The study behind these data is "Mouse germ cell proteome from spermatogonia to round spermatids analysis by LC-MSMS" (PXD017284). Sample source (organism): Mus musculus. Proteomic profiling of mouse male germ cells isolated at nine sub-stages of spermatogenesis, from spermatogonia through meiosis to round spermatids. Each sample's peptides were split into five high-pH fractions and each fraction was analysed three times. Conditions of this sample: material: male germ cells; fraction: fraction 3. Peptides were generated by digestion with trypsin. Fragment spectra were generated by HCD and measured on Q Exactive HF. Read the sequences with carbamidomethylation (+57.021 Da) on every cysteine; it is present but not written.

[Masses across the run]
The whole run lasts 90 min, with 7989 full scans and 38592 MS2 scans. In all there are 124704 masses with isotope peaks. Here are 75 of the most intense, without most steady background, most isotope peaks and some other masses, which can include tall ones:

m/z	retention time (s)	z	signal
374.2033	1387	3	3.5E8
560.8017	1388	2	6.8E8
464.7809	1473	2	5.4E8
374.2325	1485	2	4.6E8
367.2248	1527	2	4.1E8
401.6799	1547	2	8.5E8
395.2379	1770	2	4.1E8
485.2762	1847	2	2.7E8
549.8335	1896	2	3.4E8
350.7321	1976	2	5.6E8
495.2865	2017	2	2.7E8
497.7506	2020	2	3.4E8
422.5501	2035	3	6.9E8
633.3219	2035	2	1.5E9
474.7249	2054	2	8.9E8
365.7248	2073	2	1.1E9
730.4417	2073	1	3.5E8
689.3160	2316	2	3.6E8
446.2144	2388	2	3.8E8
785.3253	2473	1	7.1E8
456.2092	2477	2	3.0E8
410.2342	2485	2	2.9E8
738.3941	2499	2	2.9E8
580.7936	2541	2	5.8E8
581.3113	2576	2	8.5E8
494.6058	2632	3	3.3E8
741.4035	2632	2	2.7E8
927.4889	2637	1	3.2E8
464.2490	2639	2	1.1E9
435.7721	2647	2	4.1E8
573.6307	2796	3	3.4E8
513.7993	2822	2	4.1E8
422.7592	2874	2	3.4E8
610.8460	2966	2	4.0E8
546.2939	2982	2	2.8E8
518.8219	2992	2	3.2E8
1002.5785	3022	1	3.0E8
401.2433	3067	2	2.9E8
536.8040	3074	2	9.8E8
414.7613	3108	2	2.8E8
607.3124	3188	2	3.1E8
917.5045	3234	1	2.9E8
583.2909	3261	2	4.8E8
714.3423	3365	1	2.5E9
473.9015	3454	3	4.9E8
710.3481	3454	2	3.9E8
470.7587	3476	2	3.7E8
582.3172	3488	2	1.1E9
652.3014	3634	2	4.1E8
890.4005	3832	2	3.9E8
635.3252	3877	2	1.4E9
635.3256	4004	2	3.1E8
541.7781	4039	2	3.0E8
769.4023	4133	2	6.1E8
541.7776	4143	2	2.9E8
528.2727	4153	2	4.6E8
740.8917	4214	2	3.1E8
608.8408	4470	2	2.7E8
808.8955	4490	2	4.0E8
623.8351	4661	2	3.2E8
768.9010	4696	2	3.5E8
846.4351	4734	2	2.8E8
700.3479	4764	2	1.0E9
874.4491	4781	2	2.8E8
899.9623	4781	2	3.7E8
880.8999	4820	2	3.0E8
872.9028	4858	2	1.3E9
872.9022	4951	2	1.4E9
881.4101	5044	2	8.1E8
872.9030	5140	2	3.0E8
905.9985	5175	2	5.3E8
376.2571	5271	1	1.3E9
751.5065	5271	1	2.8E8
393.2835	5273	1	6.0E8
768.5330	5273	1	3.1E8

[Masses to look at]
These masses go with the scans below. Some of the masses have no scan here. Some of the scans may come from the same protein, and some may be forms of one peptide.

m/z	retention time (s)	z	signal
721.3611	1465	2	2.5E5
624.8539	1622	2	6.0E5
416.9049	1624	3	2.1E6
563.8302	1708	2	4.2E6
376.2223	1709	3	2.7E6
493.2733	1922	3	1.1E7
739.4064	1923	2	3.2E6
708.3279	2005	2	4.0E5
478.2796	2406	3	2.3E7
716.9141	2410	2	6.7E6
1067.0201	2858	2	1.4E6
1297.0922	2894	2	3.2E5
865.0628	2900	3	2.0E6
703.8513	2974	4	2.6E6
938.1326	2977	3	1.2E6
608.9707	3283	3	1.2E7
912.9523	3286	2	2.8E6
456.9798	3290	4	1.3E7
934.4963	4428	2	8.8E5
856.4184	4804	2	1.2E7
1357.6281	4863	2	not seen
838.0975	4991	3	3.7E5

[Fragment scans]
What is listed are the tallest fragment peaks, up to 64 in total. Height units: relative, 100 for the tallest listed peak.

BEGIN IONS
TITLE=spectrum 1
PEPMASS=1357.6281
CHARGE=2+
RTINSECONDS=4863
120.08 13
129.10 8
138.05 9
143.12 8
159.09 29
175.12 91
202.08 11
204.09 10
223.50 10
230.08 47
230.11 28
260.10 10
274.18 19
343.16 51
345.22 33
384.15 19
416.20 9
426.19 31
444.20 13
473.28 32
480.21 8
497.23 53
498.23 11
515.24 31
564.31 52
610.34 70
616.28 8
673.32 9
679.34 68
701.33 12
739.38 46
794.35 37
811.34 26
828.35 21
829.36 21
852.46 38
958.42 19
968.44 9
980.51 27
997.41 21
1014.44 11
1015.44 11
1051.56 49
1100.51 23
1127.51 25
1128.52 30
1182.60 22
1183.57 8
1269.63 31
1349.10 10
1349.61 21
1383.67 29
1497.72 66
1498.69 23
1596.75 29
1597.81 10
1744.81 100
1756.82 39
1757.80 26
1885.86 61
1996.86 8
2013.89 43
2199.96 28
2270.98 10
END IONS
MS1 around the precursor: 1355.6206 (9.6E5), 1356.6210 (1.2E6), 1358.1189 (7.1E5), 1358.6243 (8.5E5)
Explained peaks: 175.12 y1+; 274.18 y2+; 345.22 y3+; 473.28 y4+; 610.34 y5+; 739.38 y6+; 852.46 y7+; 980.51 y8+; 1051.56 y9+; 1182.60 y10+; 1269.63 y11+; 1383.67 y12+; 1497.72 y13+; 1756.82 y15+; 1885.86 y16+; 2013.89 y17+; 2199.96 y18+; 1100.51 y18++; 230.08 b2+; 343.16 b3+; 444.20 b4+; 515.24 b5+; 701.33 b6+; 958.42 b8+; 1127.51 y19-NH3++; 426.19 b4-H2O+; 497.23 b5-H2O+; 202.08 a2+; 673.32 a6+; 1349.10 precursor-NH3++; 260.10 internal-CV; 159.09 imm W; 1349.61 precursor-NH3++ 13C
Ranking:
1. NDITAWQECVNNSMAQLEHQAVR (high)
Source protein: Pre-mRNA-splicing factor SPF27 (Bcas2, Q9D287)

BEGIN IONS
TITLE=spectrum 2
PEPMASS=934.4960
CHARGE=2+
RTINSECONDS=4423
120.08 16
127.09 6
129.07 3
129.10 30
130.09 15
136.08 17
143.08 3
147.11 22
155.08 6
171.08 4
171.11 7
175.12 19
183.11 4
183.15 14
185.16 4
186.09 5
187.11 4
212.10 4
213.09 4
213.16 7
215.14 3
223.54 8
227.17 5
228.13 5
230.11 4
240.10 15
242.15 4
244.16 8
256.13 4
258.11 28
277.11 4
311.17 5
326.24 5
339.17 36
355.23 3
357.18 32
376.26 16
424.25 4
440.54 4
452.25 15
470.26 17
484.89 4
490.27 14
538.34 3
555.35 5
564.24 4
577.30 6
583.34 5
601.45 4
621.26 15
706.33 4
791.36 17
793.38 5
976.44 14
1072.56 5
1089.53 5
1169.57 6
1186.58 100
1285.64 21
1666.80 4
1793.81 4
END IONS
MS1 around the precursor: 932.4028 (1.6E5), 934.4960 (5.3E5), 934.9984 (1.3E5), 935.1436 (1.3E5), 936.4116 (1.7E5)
Explained peaks: 147.11 y1+; 564.24 y4+; 621.26 y5+; 791.36 y7+; 976.44 y9+; 1089.53 y10+; 1186.58 y11+; 1285.64 y12+; 258.11 b2+; 357.18 b3+; 470.26 b4+; 583.34 b5+; 129.10 y1-H2O+; 130.09 y1-NH3+; 1169.57 y11-NH3+; 240.10 b2-H2O+; 339.17 b3-H2O+; 452.25 b4-H2O+; 230.11 a2+; 555.35 a5+; 171.11 internal-LG; 185.16 internal-VL-CO; 186.09 internal-GQ; 213.16 internal-VL; 227.17 internal-LL; 228.13 internal-QV; 326.24 internal-VLL
Ranking:
1. EQVLLVPLGQGLGCQEK (very high)
Source protein: MKIAA4127 protein (Bltp3a, Q570Z6)

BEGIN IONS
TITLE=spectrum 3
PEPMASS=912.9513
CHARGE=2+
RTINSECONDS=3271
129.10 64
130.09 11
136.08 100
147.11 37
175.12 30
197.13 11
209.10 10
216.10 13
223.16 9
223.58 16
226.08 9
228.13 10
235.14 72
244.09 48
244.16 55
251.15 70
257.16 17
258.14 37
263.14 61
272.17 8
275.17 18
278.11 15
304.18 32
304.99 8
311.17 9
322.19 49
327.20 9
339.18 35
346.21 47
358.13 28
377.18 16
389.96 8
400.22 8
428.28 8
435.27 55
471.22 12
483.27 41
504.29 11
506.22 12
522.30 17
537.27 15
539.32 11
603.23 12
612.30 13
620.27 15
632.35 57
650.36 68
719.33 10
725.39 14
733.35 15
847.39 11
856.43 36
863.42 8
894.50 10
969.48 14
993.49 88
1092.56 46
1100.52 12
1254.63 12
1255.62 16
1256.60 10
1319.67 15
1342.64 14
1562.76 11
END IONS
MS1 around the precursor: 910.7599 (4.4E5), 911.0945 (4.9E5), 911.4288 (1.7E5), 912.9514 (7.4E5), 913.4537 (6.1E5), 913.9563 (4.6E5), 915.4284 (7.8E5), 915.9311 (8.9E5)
Explained peaks: 147.11 y1+; 275.17 y2+; 346.21 y3+; 483.27 y4+; 612.30 y5+; 725.39 y6+; 856.43 y7+; 993.49 y8+; 1092.56 y9+; 1319.67 y11+; 1562.76 y13+; 863.42 y14++; 263.14 b2+; 377.18 b3+; 506.22 b4+; 620.27 b5+; 733.35 b6+; 969.48 b8+; 1100.52 b9+; 1342.64 b11+; 129.10 y1-H2O+; 130.09 y1-NH3+; 257.16 y2-H2O+; 258.14 y2-NH3+; 603.23 b5-NH3+; 235.14 a2+; 209.10 internal-HA; 216.10 internal-NE-CO; 226.08 internal-NE-H2O; 228.13 internal-NL; 244.09 internal-NE; 278.11 internal-YN; 327.20 internal-NLV; 358.13 internal-NEN; 471.22 internal-NENL; 136.08 imm Y
Ranking:
1. VYNENLVHMIEHAQK (very high)
Source protein: Pre-mRNA-splicing factor SPF27 (Bcas2, Q9D287)

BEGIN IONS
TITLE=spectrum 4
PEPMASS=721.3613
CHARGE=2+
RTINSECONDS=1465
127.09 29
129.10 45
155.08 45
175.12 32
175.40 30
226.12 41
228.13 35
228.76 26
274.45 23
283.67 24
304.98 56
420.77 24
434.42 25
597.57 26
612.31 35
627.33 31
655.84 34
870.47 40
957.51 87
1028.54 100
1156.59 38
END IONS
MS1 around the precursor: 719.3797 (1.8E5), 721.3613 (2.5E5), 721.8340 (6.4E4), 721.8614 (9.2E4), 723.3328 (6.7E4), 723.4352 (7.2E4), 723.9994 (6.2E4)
Explained peaks: none
Ranking: not identified

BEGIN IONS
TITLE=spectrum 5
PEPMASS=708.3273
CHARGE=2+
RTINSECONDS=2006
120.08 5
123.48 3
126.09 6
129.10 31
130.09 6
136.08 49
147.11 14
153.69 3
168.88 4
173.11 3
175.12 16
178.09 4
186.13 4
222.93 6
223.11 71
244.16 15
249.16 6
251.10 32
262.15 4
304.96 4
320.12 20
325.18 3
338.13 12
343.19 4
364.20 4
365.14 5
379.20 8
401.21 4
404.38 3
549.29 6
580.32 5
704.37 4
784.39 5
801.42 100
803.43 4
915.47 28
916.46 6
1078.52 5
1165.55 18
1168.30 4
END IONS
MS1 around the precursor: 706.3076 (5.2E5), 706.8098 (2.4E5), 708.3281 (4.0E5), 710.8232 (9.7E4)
Explained peaks: 175.12 y1+; 262.15 y2+; 704.37 y7+; 801.42 y8+; 401.21 y8++; 915.47 y9+; 1078.52 y10+; 1165.55 y11+; 251.10 b2+; 338.13 b3+; 784.39 y8-NH3+; 320.12 b3-H2O+; 223.11 a2+; 136.08 imm Y
Ranking:
1. SYSYNPSGQGLSR (very high)
Source protein: BAG family molecular chaperone regulator 4 (Bag4, Q8CI61)

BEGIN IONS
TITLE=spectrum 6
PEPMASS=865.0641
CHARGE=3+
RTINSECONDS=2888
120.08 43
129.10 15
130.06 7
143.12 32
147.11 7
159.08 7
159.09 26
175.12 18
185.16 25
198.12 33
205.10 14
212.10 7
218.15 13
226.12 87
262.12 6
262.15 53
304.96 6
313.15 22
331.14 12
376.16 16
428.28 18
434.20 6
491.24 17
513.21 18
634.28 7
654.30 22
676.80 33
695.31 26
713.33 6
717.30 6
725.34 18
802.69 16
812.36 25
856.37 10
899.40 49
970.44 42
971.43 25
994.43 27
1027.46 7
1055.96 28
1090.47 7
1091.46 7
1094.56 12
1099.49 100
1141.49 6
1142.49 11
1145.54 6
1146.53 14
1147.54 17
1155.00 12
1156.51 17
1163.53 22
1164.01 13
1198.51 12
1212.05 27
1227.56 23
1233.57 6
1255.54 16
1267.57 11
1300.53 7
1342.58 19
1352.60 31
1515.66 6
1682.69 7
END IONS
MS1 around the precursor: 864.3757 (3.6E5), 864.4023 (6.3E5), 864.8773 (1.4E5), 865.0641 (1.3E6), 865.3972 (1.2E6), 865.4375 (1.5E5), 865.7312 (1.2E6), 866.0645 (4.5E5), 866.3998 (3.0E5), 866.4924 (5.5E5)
Explained peaks: 175.12 y1+; 491.24 y5+; 654.30 y6+; 725.34 y7+; 812.36 y8+; 899.40 y9+; 970.44 y10+; 1156.51 y11+; 1227.56 y12+; 1342.58 y13+; 1682.69 y16+; 1027.46 y20++; 1055.96 y21++; 1099.49 y22++; 1163.53 y23++; 1212.05 y24++; 1090.47 y22-H2O++; 1155.00 y23-NH3++; 143.12 a2+; 159.08 internal-GT; 198.12 internal-PQ-CO; 226.12 internal-PQ; 313.15 internal-PQS; 159.09 imm W
Ranking:
1. AVPQSGGTGRPQDDAWASSAYGMGAR (very high)
Source protein: BAG family molecular chaperone regulator 4 (Bag4, Q8CI61)

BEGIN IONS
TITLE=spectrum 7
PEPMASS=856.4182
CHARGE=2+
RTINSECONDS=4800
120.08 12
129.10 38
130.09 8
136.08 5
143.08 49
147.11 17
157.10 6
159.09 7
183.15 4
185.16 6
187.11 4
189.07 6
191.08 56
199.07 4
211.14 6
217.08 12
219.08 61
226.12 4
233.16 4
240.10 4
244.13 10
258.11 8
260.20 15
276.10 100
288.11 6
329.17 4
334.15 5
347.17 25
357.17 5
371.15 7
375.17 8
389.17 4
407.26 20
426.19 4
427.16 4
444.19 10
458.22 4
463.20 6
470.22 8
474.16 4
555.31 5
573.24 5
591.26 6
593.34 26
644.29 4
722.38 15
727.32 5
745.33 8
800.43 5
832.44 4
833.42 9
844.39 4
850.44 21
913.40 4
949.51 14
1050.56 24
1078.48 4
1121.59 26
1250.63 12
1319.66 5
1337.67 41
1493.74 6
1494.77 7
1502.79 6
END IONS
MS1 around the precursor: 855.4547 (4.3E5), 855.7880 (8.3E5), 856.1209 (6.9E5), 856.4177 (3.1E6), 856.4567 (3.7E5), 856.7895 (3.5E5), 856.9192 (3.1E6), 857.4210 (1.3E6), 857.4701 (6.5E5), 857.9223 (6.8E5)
Explained peaks: 147.11 y1+; 260.20 y2+; 407.26 y3+; 593.34 y4+; 722.38 y5+; 850.44 y6+; 949.51 y7+; 1050.56 y8+; 1121.59 y9+; 1250.63 y10+; 1337.67 y11+; 219.08 b2+; 276.10 b3+; 375.17 b4+; 129.10 y1-H2O+; 130.09 y1-NH3+; 832.44 y6-H2O+; 833.42 y6-NH3+; 1319.66 y11-H2O+; 444.19 b5-H2O+; 573.24 b6-H2O+; 844.39 b9-H2O+; 191.08 a2+; 347.17 a4+; 157.10 internal-GV; 187.11 internal-VS; 189.07 internal-MG; 199.07 internal-SE-H2O; 217.08 internal-SE; 226.12 internal-GVS-H2O; 244.13 internal-GVS; 334.15 internal-WF; 389.17 internal-SEAT; 458.22 internal-TVQE; 463.20 internal-EWF; 591.26 internal-QEWF; 120.08 imm F; 159.09 imm W
Ranking:
1. SMGVSEATVQEWFLK (very high)
Source protein: Reproductive homeobox 2A (Rhox2a, Q9D4Y3)

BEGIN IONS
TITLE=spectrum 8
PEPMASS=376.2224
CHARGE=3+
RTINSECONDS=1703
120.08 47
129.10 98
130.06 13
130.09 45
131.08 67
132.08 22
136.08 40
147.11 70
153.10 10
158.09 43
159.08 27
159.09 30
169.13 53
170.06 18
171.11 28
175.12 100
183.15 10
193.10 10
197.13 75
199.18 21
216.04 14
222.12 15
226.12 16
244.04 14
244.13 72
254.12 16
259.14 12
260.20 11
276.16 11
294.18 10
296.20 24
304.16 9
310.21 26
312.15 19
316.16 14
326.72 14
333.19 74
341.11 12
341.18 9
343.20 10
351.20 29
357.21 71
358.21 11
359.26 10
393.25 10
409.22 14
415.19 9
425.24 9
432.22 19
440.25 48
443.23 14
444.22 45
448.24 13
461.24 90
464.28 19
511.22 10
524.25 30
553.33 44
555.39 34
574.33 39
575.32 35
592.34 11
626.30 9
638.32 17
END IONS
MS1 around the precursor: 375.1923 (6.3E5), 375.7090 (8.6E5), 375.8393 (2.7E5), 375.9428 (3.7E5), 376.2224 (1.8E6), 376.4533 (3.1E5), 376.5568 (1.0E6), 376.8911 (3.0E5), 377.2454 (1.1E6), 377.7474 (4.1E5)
Explained peaks: 175.12 y1+; 276.16 y2+; 333.19 y3+; 461.24 y4+; 574.33 y5+; 244.13 b2+; 341.18 b3+; 440.25 b4+; 553.33 b5+; 158.09 y1-NH3+; 259.14 y2-NH3+; 316.16 y3-NH3+; 443.23 y4-H2O+; 444.22 y4-NH3+; 222.12 y4-H2O++; 226.12 b2-H2O+; 310.21 internal-PVL; 312.15 internal-DPV; 425.24 internal-DPVL
Ranking:
1. KDPVLLQGTR (very high)
Source protein: Lysine-specific demethylase 3B (Kdm3b, Q6ZPY7)

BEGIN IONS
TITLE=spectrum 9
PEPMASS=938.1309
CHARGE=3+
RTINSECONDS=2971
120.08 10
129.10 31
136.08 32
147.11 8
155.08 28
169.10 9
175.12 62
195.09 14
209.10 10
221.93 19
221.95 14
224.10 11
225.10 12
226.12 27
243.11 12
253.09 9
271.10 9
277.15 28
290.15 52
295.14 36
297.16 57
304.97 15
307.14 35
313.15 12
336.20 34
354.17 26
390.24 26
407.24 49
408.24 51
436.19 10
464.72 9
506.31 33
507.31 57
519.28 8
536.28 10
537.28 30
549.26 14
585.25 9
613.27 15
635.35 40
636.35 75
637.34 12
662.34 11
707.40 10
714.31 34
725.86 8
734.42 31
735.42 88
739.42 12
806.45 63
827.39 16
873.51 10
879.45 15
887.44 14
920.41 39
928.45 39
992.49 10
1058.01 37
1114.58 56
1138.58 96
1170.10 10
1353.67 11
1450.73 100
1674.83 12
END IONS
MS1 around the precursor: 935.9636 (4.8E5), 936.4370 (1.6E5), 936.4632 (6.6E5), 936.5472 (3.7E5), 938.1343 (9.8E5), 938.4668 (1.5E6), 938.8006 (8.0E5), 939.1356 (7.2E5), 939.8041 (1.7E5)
Explained peaks: 175.12 y1+; 290.15 y2+; 613.27 y5+; 307.14 y5++; 714.31 y6+; 827.39 y7+; 928.45 y8+; 1353.67 y12+; 1450.73 y13+; 725.86 y13++; 887.44 y16++; 1058.01 y19++; 1114.58 y20++; 1138.58 b12+; 1674.83 b17+; 992.49 y18-NH3++; 1170.10 y21-NH3++; 271.10 b4-H2O+; 226.12 internal-GPA; 295.14 internal-PSQ-H2O; 297.16 internal-PAQ; 313.15 internal-PSQ; 354.17 internal-GPAQ
Ranking:
1. GSSGPAQINQVVSHPSQPLTITAHDDR (very high)
Source protein: Striatin-4 (Strn4, P58404)

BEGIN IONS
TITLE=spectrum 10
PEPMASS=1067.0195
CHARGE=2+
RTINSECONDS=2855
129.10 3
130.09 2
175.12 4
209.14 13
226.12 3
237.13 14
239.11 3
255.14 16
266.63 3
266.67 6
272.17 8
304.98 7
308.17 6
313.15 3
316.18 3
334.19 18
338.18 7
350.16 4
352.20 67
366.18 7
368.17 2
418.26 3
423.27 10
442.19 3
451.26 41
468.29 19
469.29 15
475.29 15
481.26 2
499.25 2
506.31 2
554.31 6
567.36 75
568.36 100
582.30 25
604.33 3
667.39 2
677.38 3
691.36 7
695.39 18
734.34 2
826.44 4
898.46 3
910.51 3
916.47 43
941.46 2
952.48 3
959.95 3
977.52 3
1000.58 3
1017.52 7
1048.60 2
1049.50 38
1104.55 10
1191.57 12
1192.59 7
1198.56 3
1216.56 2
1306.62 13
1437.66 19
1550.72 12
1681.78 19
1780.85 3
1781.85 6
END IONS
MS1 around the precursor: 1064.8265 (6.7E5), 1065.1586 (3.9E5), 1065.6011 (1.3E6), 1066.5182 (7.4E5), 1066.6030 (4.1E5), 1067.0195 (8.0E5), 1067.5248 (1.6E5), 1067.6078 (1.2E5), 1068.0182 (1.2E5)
Explained peaks: 418.26 y4+; 475.29 y5+; 604.33 y6+; 691.36 y7+; 916.47 y9+; 1017.52 y10+; 1104.55 y11+; 1191.57 y12+; 1306.62 y13+; 1437.66 y14+; 1550.72 y15+; 1681.78 y16+; 1780.85 y17+; 352.20 b3+; 451.26 b4+; 582.30 b5+; 695.39 b6+; 826.44 b7+; 941.46 b8+; 1216.56 b11+; 129.10 y1-H2O+; 130.09 y1-NH3+; 898.46 y9-H2O+; 334.19 b3-H2O+; 677.38 b6-H2O+; 1198.56 b11-H2O+; 423.27 a4+; 554.31 a5+; 667.39 a6+; 209.14 internal-HV-CO; 226.12 internal-PQ; 237.13 internal-HV; 239.11 internal-TH; 313.15 internal-PQS; 338.18 internal-THV; 368.17 internal-HVM; 442.19 internal-PQSE; 481.26 internal-HVML; 1781.85 y17+ 13C
Ranking:
1. LTHVMLMDSSTPQSEGGTIK at M+1 (very high)
Source protein: Lysine-specific demethylase 3B (Kdm3b, Q6ZPY7)

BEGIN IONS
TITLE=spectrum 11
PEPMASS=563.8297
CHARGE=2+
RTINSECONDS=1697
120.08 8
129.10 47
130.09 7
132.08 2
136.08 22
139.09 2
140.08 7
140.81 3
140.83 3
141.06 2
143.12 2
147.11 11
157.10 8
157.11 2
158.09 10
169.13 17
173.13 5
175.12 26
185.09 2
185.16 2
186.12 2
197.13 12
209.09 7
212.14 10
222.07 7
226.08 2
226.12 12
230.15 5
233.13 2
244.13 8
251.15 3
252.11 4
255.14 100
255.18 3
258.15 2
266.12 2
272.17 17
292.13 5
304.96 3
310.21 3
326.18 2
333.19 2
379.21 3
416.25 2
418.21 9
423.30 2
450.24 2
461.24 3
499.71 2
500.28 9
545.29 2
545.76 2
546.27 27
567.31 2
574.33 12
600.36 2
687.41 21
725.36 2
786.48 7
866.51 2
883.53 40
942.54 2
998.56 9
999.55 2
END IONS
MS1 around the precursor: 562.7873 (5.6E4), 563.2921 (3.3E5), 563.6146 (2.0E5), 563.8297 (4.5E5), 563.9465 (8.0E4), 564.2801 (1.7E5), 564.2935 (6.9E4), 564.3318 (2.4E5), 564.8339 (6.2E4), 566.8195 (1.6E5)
Same neutral mass as scan 8, in a different charge state and at about the same time. Shared peaks include that scan's b2+, y1+, y3+, y4+ and y5+.
Explained peaks: 175.12 y1+; 333.19 y3+; 461.24 y4+; 574.33 y5+; 687.41 y6+; 786.48 y7+; 883.53 y8+; 998.56 y9+; 244.13 b2+; 157.11 y1-H2O+; 158.09 y1-NH3+; 866.51 y8-NH3+; 226.12 b2-H2O+; 310.21 internal-PVL
Ranking:
1. KDPVLLQGTR (very high)
Source protein: Lysine-specific demethylase 3B (Kdm3b, Q6ZPY7)

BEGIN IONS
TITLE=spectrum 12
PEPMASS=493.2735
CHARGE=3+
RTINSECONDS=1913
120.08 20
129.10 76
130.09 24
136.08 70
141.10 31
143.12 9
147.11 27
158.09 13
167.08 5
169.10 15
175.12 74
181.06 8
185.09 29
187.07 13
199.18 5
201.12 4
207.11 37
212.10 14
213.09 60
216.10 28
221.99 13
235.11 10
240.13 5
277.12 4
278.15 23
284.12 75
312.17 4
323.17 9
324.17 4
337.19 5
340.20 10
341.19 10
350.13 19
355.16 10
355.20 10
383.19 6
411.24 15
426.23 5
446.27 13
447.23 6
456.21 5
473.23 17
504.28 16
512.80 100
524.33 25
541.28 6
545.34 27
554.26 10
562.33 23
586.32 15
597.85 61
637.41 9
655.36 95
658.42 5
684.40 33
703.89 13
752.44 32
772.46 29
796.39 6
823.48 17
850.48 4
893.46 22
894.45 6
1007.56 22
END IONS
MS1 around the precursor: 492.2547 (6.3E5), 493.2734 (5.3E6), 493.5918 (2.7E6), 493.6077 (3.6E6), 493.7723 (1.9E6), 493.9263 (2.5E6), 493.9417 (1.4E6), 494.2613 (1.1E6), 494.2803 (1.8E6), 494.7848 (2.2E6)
Explained peaks: 175.12 y1+; 684.40 y6+; 512.80 y9++; 562.33 y10++; 597.85 y11++; 655.36 y12++; 703.89 y13++; 169.10 b2+; 284.12 b3+; 355.16 b4+; 158.09 y1-NH3+; 823.48 y7-NH3+; 1007.56 y9-NH3+; 504.28 y9-NH3++; 141.10 a2+; 167.08 internal-PS-H2O; 185.09 internal-PS; 187.07 internal-DA; 213.09 internal-PD; 341.19 internal-PSR; 355.20 internal-AVPS; 383.19 internal-PDAV
Ranking:
1. APDAVPSRPTTPLR (very high)
Source protein: PAS domain containing repressor 1 (Pasd1, J9JI72)

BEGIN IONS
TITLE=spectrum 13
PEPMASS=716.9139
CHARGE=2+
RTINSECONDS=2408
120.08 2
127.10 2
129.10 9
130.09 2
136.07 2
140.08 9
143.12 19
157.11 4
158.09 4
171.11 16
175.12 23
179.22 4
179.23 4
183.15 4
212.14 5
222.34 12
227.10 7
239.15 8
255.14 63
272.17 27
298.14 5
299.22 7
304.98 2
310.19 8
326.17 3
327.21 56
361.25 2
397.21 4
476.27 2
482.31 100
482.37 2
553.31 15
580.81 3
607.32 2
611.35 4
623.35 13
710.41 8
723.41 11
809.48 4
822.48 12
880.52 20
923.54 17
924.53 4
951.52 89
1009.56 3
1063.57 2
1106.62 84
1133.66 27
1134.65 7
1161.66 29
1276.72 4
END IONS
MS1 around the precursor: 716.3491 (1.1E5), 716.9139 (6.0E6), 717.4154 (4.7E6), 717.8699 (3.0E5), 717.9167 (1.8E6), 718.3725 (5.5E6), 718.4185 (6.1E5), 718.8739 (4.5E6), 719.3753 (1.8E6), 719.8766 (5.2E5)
Explained peaks: 175.12 y1+; 272.17 y2+; 482.31 y4+; 611.35 y5+; 710.41 y6+; 809.48 y7+; 880.52 y8+; 1009.56 y9+; 1106.62 y10+; 171.11 b2+; 327.21 b3+; 553.31 b5+; 723.41 b7+; 822.48 b8+; 951.52 b9+; 476.27 b9++; 1161.66 b11+; 157.11 y1-H2O+; 158.09 y1-NH3+; 255.14 y2-NH3+; 623.35 y11-NH3++; 310.19 b3-NH3+; 607.32 b6-NH3+; 143.12 a2+; 299.22 a3+; 1133.66 a11+; 227.10 internal-PE; 298.14 internal-PEA; 326.17 internal-VEP; 397.21 internal-PEAV
Ranking:
1. AVRPEAVVEPIPR (very high)
Source protein: PAS domain containing repressor 1 (Pasd1, J9JI72)

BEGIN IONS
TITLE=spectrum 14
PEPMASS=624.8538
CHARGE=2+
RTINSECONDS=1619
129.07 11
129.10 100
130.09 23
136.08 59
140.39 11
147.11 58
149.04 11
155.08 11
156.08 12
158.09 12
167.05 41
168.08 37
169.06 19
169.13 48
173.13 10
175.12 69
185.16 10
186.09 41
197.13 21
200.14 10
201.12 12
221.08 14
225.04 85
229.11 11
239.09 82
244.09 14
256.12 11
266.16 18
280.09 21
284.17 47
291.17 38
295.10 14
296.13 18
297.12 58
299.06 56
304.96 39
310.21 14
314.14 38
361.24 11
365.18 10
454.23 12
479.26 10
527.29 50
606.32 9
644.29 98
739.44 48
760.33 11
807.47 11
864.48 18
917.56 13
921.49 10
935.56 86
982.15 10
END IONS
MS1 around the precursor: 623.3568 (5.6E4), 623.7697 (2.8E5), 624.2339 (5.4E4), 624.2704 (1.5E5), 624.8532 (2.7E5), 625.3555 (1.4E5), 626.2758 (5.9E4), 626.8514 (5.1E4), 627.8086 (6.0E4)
Explained peaks: 147.11 y1+; 284.17 y2+; 527.29 y5+; 739.44 y7+; 935.56 y9+; 186.09 b2+; 314.14 b3+; 129.10 y1-H2O+; 130.09 y1-NH3+; 266.16 y2-H2O+; 917.56 y9-H2O+; 168.08 b2-H2O+; 169.06 b2-NH3+; 296.13 b3-H2O+; 297.12 b3-NH3+; 158.09 a2+; 310.21 internal-PVL
Ranking:
1. QGQPVLVSGVHK (very high)
Source protein: Lysine-specific demethylase 3B (Kdm3b, Q6ZPY7)

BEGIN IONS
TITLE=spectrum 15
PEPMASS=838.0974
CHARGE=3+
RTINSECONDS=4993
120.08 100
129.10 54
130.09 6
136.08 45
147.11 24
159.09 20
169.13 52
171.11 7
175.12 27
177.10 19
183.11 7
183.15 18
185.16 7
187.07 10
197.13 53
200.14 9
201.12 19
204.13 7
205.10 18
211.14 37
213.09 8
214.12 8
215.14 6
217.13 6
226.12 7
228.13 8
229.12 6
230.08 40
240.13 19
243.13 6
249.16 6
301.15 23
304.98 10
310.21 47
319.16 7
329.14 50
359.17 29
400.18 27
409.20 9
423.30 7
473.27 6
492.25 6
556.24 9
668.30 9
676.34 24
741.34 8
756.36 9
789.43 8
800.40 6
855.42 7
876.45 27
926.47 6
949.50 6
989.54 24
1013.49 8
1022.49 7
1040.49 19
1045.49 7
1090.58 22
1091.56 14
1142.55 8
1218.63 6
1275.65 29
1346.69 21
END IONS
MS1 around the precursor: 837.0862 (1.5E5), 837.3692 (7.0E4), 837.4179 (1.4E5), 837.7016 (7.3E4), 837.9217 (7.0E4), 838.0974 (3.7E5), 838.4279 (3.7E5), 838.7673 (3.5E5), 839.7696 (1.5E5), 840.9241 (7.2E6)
Explained peaks: 147.11 y1+; 409.20 y3+; 556.24 y4+; 756.36 y6+; 855.42 y7+; 926.47 y8+; 1013.49 y9+; 1142.55 y10+; 1045.49 y18++; 800.40 y21+++; 211.14 b2+; 310.21 b3+; 423.30 b4+; 129.10 y1-H2O+; 130.09 y1-NH3+; 319.16 y5-H2O++; 949.50 y9-CH4SO+; 183.15 a2+; 473.27 internal-PVLY; 120.08 imm F; 136.08 imm Y
Ranking:
1. IPVLYGEVEKLEESAVTVM[Oxidation]FDK (very high)
Source protein: Methionine adenosyltransferase 2 subunit beta (Mat2b, Q99LB6)

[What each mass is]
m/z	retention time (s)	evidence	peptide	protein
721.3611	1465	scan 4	unknown	-
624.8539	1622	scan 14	QGQPVLVSGVHK	Kdm3b
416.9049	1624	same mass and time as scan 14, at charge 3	QGQPVLVSGVHK	Kdm3b
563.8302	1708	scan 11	KDPVLLQGTR	Kdm3b
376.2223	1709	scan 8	KDPVLLQGTR	Kdm3b
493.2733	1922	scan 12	APDAVPSRPTTPLR	Pasd1
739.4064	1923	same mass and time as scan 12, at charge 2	APDAVPSRPTTPLR	Pasd1
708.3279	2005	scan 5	SYSYNPSGQGLSR	Bag4
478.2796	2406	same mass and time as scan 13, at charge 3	AVRPEAVVEPIPR	Pasd1
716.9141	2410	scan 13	AVRPEAVVEPIPR	Pasd1
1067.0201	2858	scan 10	LTHVMLMDSSTPQSEGGTIK at M+1	Kdm3b
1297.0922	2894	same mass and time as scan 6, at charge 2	AVPQSGGTGRPQDDAWASSAYGMGAR	Bag4
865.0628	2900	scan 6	AVPQSGGTGRPQDDAWASSAYGMGAR	Bag4
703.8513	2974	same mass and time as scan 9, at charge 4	GSSGPAQINQVVSHPSQPLTITAHDDR	Strn4
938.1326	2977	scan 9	GSSGPAQINQVVSHPSQPLTITAHDDR	Strn4
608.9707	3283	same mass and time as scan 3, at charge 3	VYNENLVHMIEHAQK	Bcas2
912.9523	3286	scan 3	VYNENLVHMIEHAQK	Bcas2
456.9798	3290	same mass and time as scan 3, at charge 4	VYNENLVHMIEHAQK	Bcas2
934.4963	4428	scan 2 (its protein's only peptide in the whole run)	EQVLLVPLGQGLGCQEK	Bltp3a (rests on one peptide)
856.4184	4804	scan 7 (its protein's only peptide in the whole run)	SMGVSEATVQEWFLK	Rhox2a (rests on one peptide)
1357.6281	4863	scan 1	NDITAWQECVNNSMAQLEHQAVR	Bcas2
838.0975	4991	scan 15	IPVLYGEVEKLEESAVTVM[Oxidation]FDK	Mat2b

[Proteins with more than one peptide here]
- Scans 1 and 3: 2 peptides of Pre-mRNA-splicing factor SPF27 (Bcas2, Q9D287). These scans cover residues 98-120 and 137-151 of its 225 residues.
- Scans 5 and 6: 2 peptides of BAG family molecular chaperone regulator 4 (Bag4, Q8CI61). These scans cover residues 228-253 and 299-311 of its 457 residues.
- Scans 8, 10, 11 and 14: 3 peptides of Lysine-specific demethylase 3B (Kdm3b, Q6ZPY7). These scans cover residues 103-112, 247-266 and 1412-1423 of its 1762 residues.
- Scans 12 and 13: 2 peptides of PAS domain containing repressor 1 (Pasd1, J9JI72). These scans cover residues 466-492 of its 758 residues.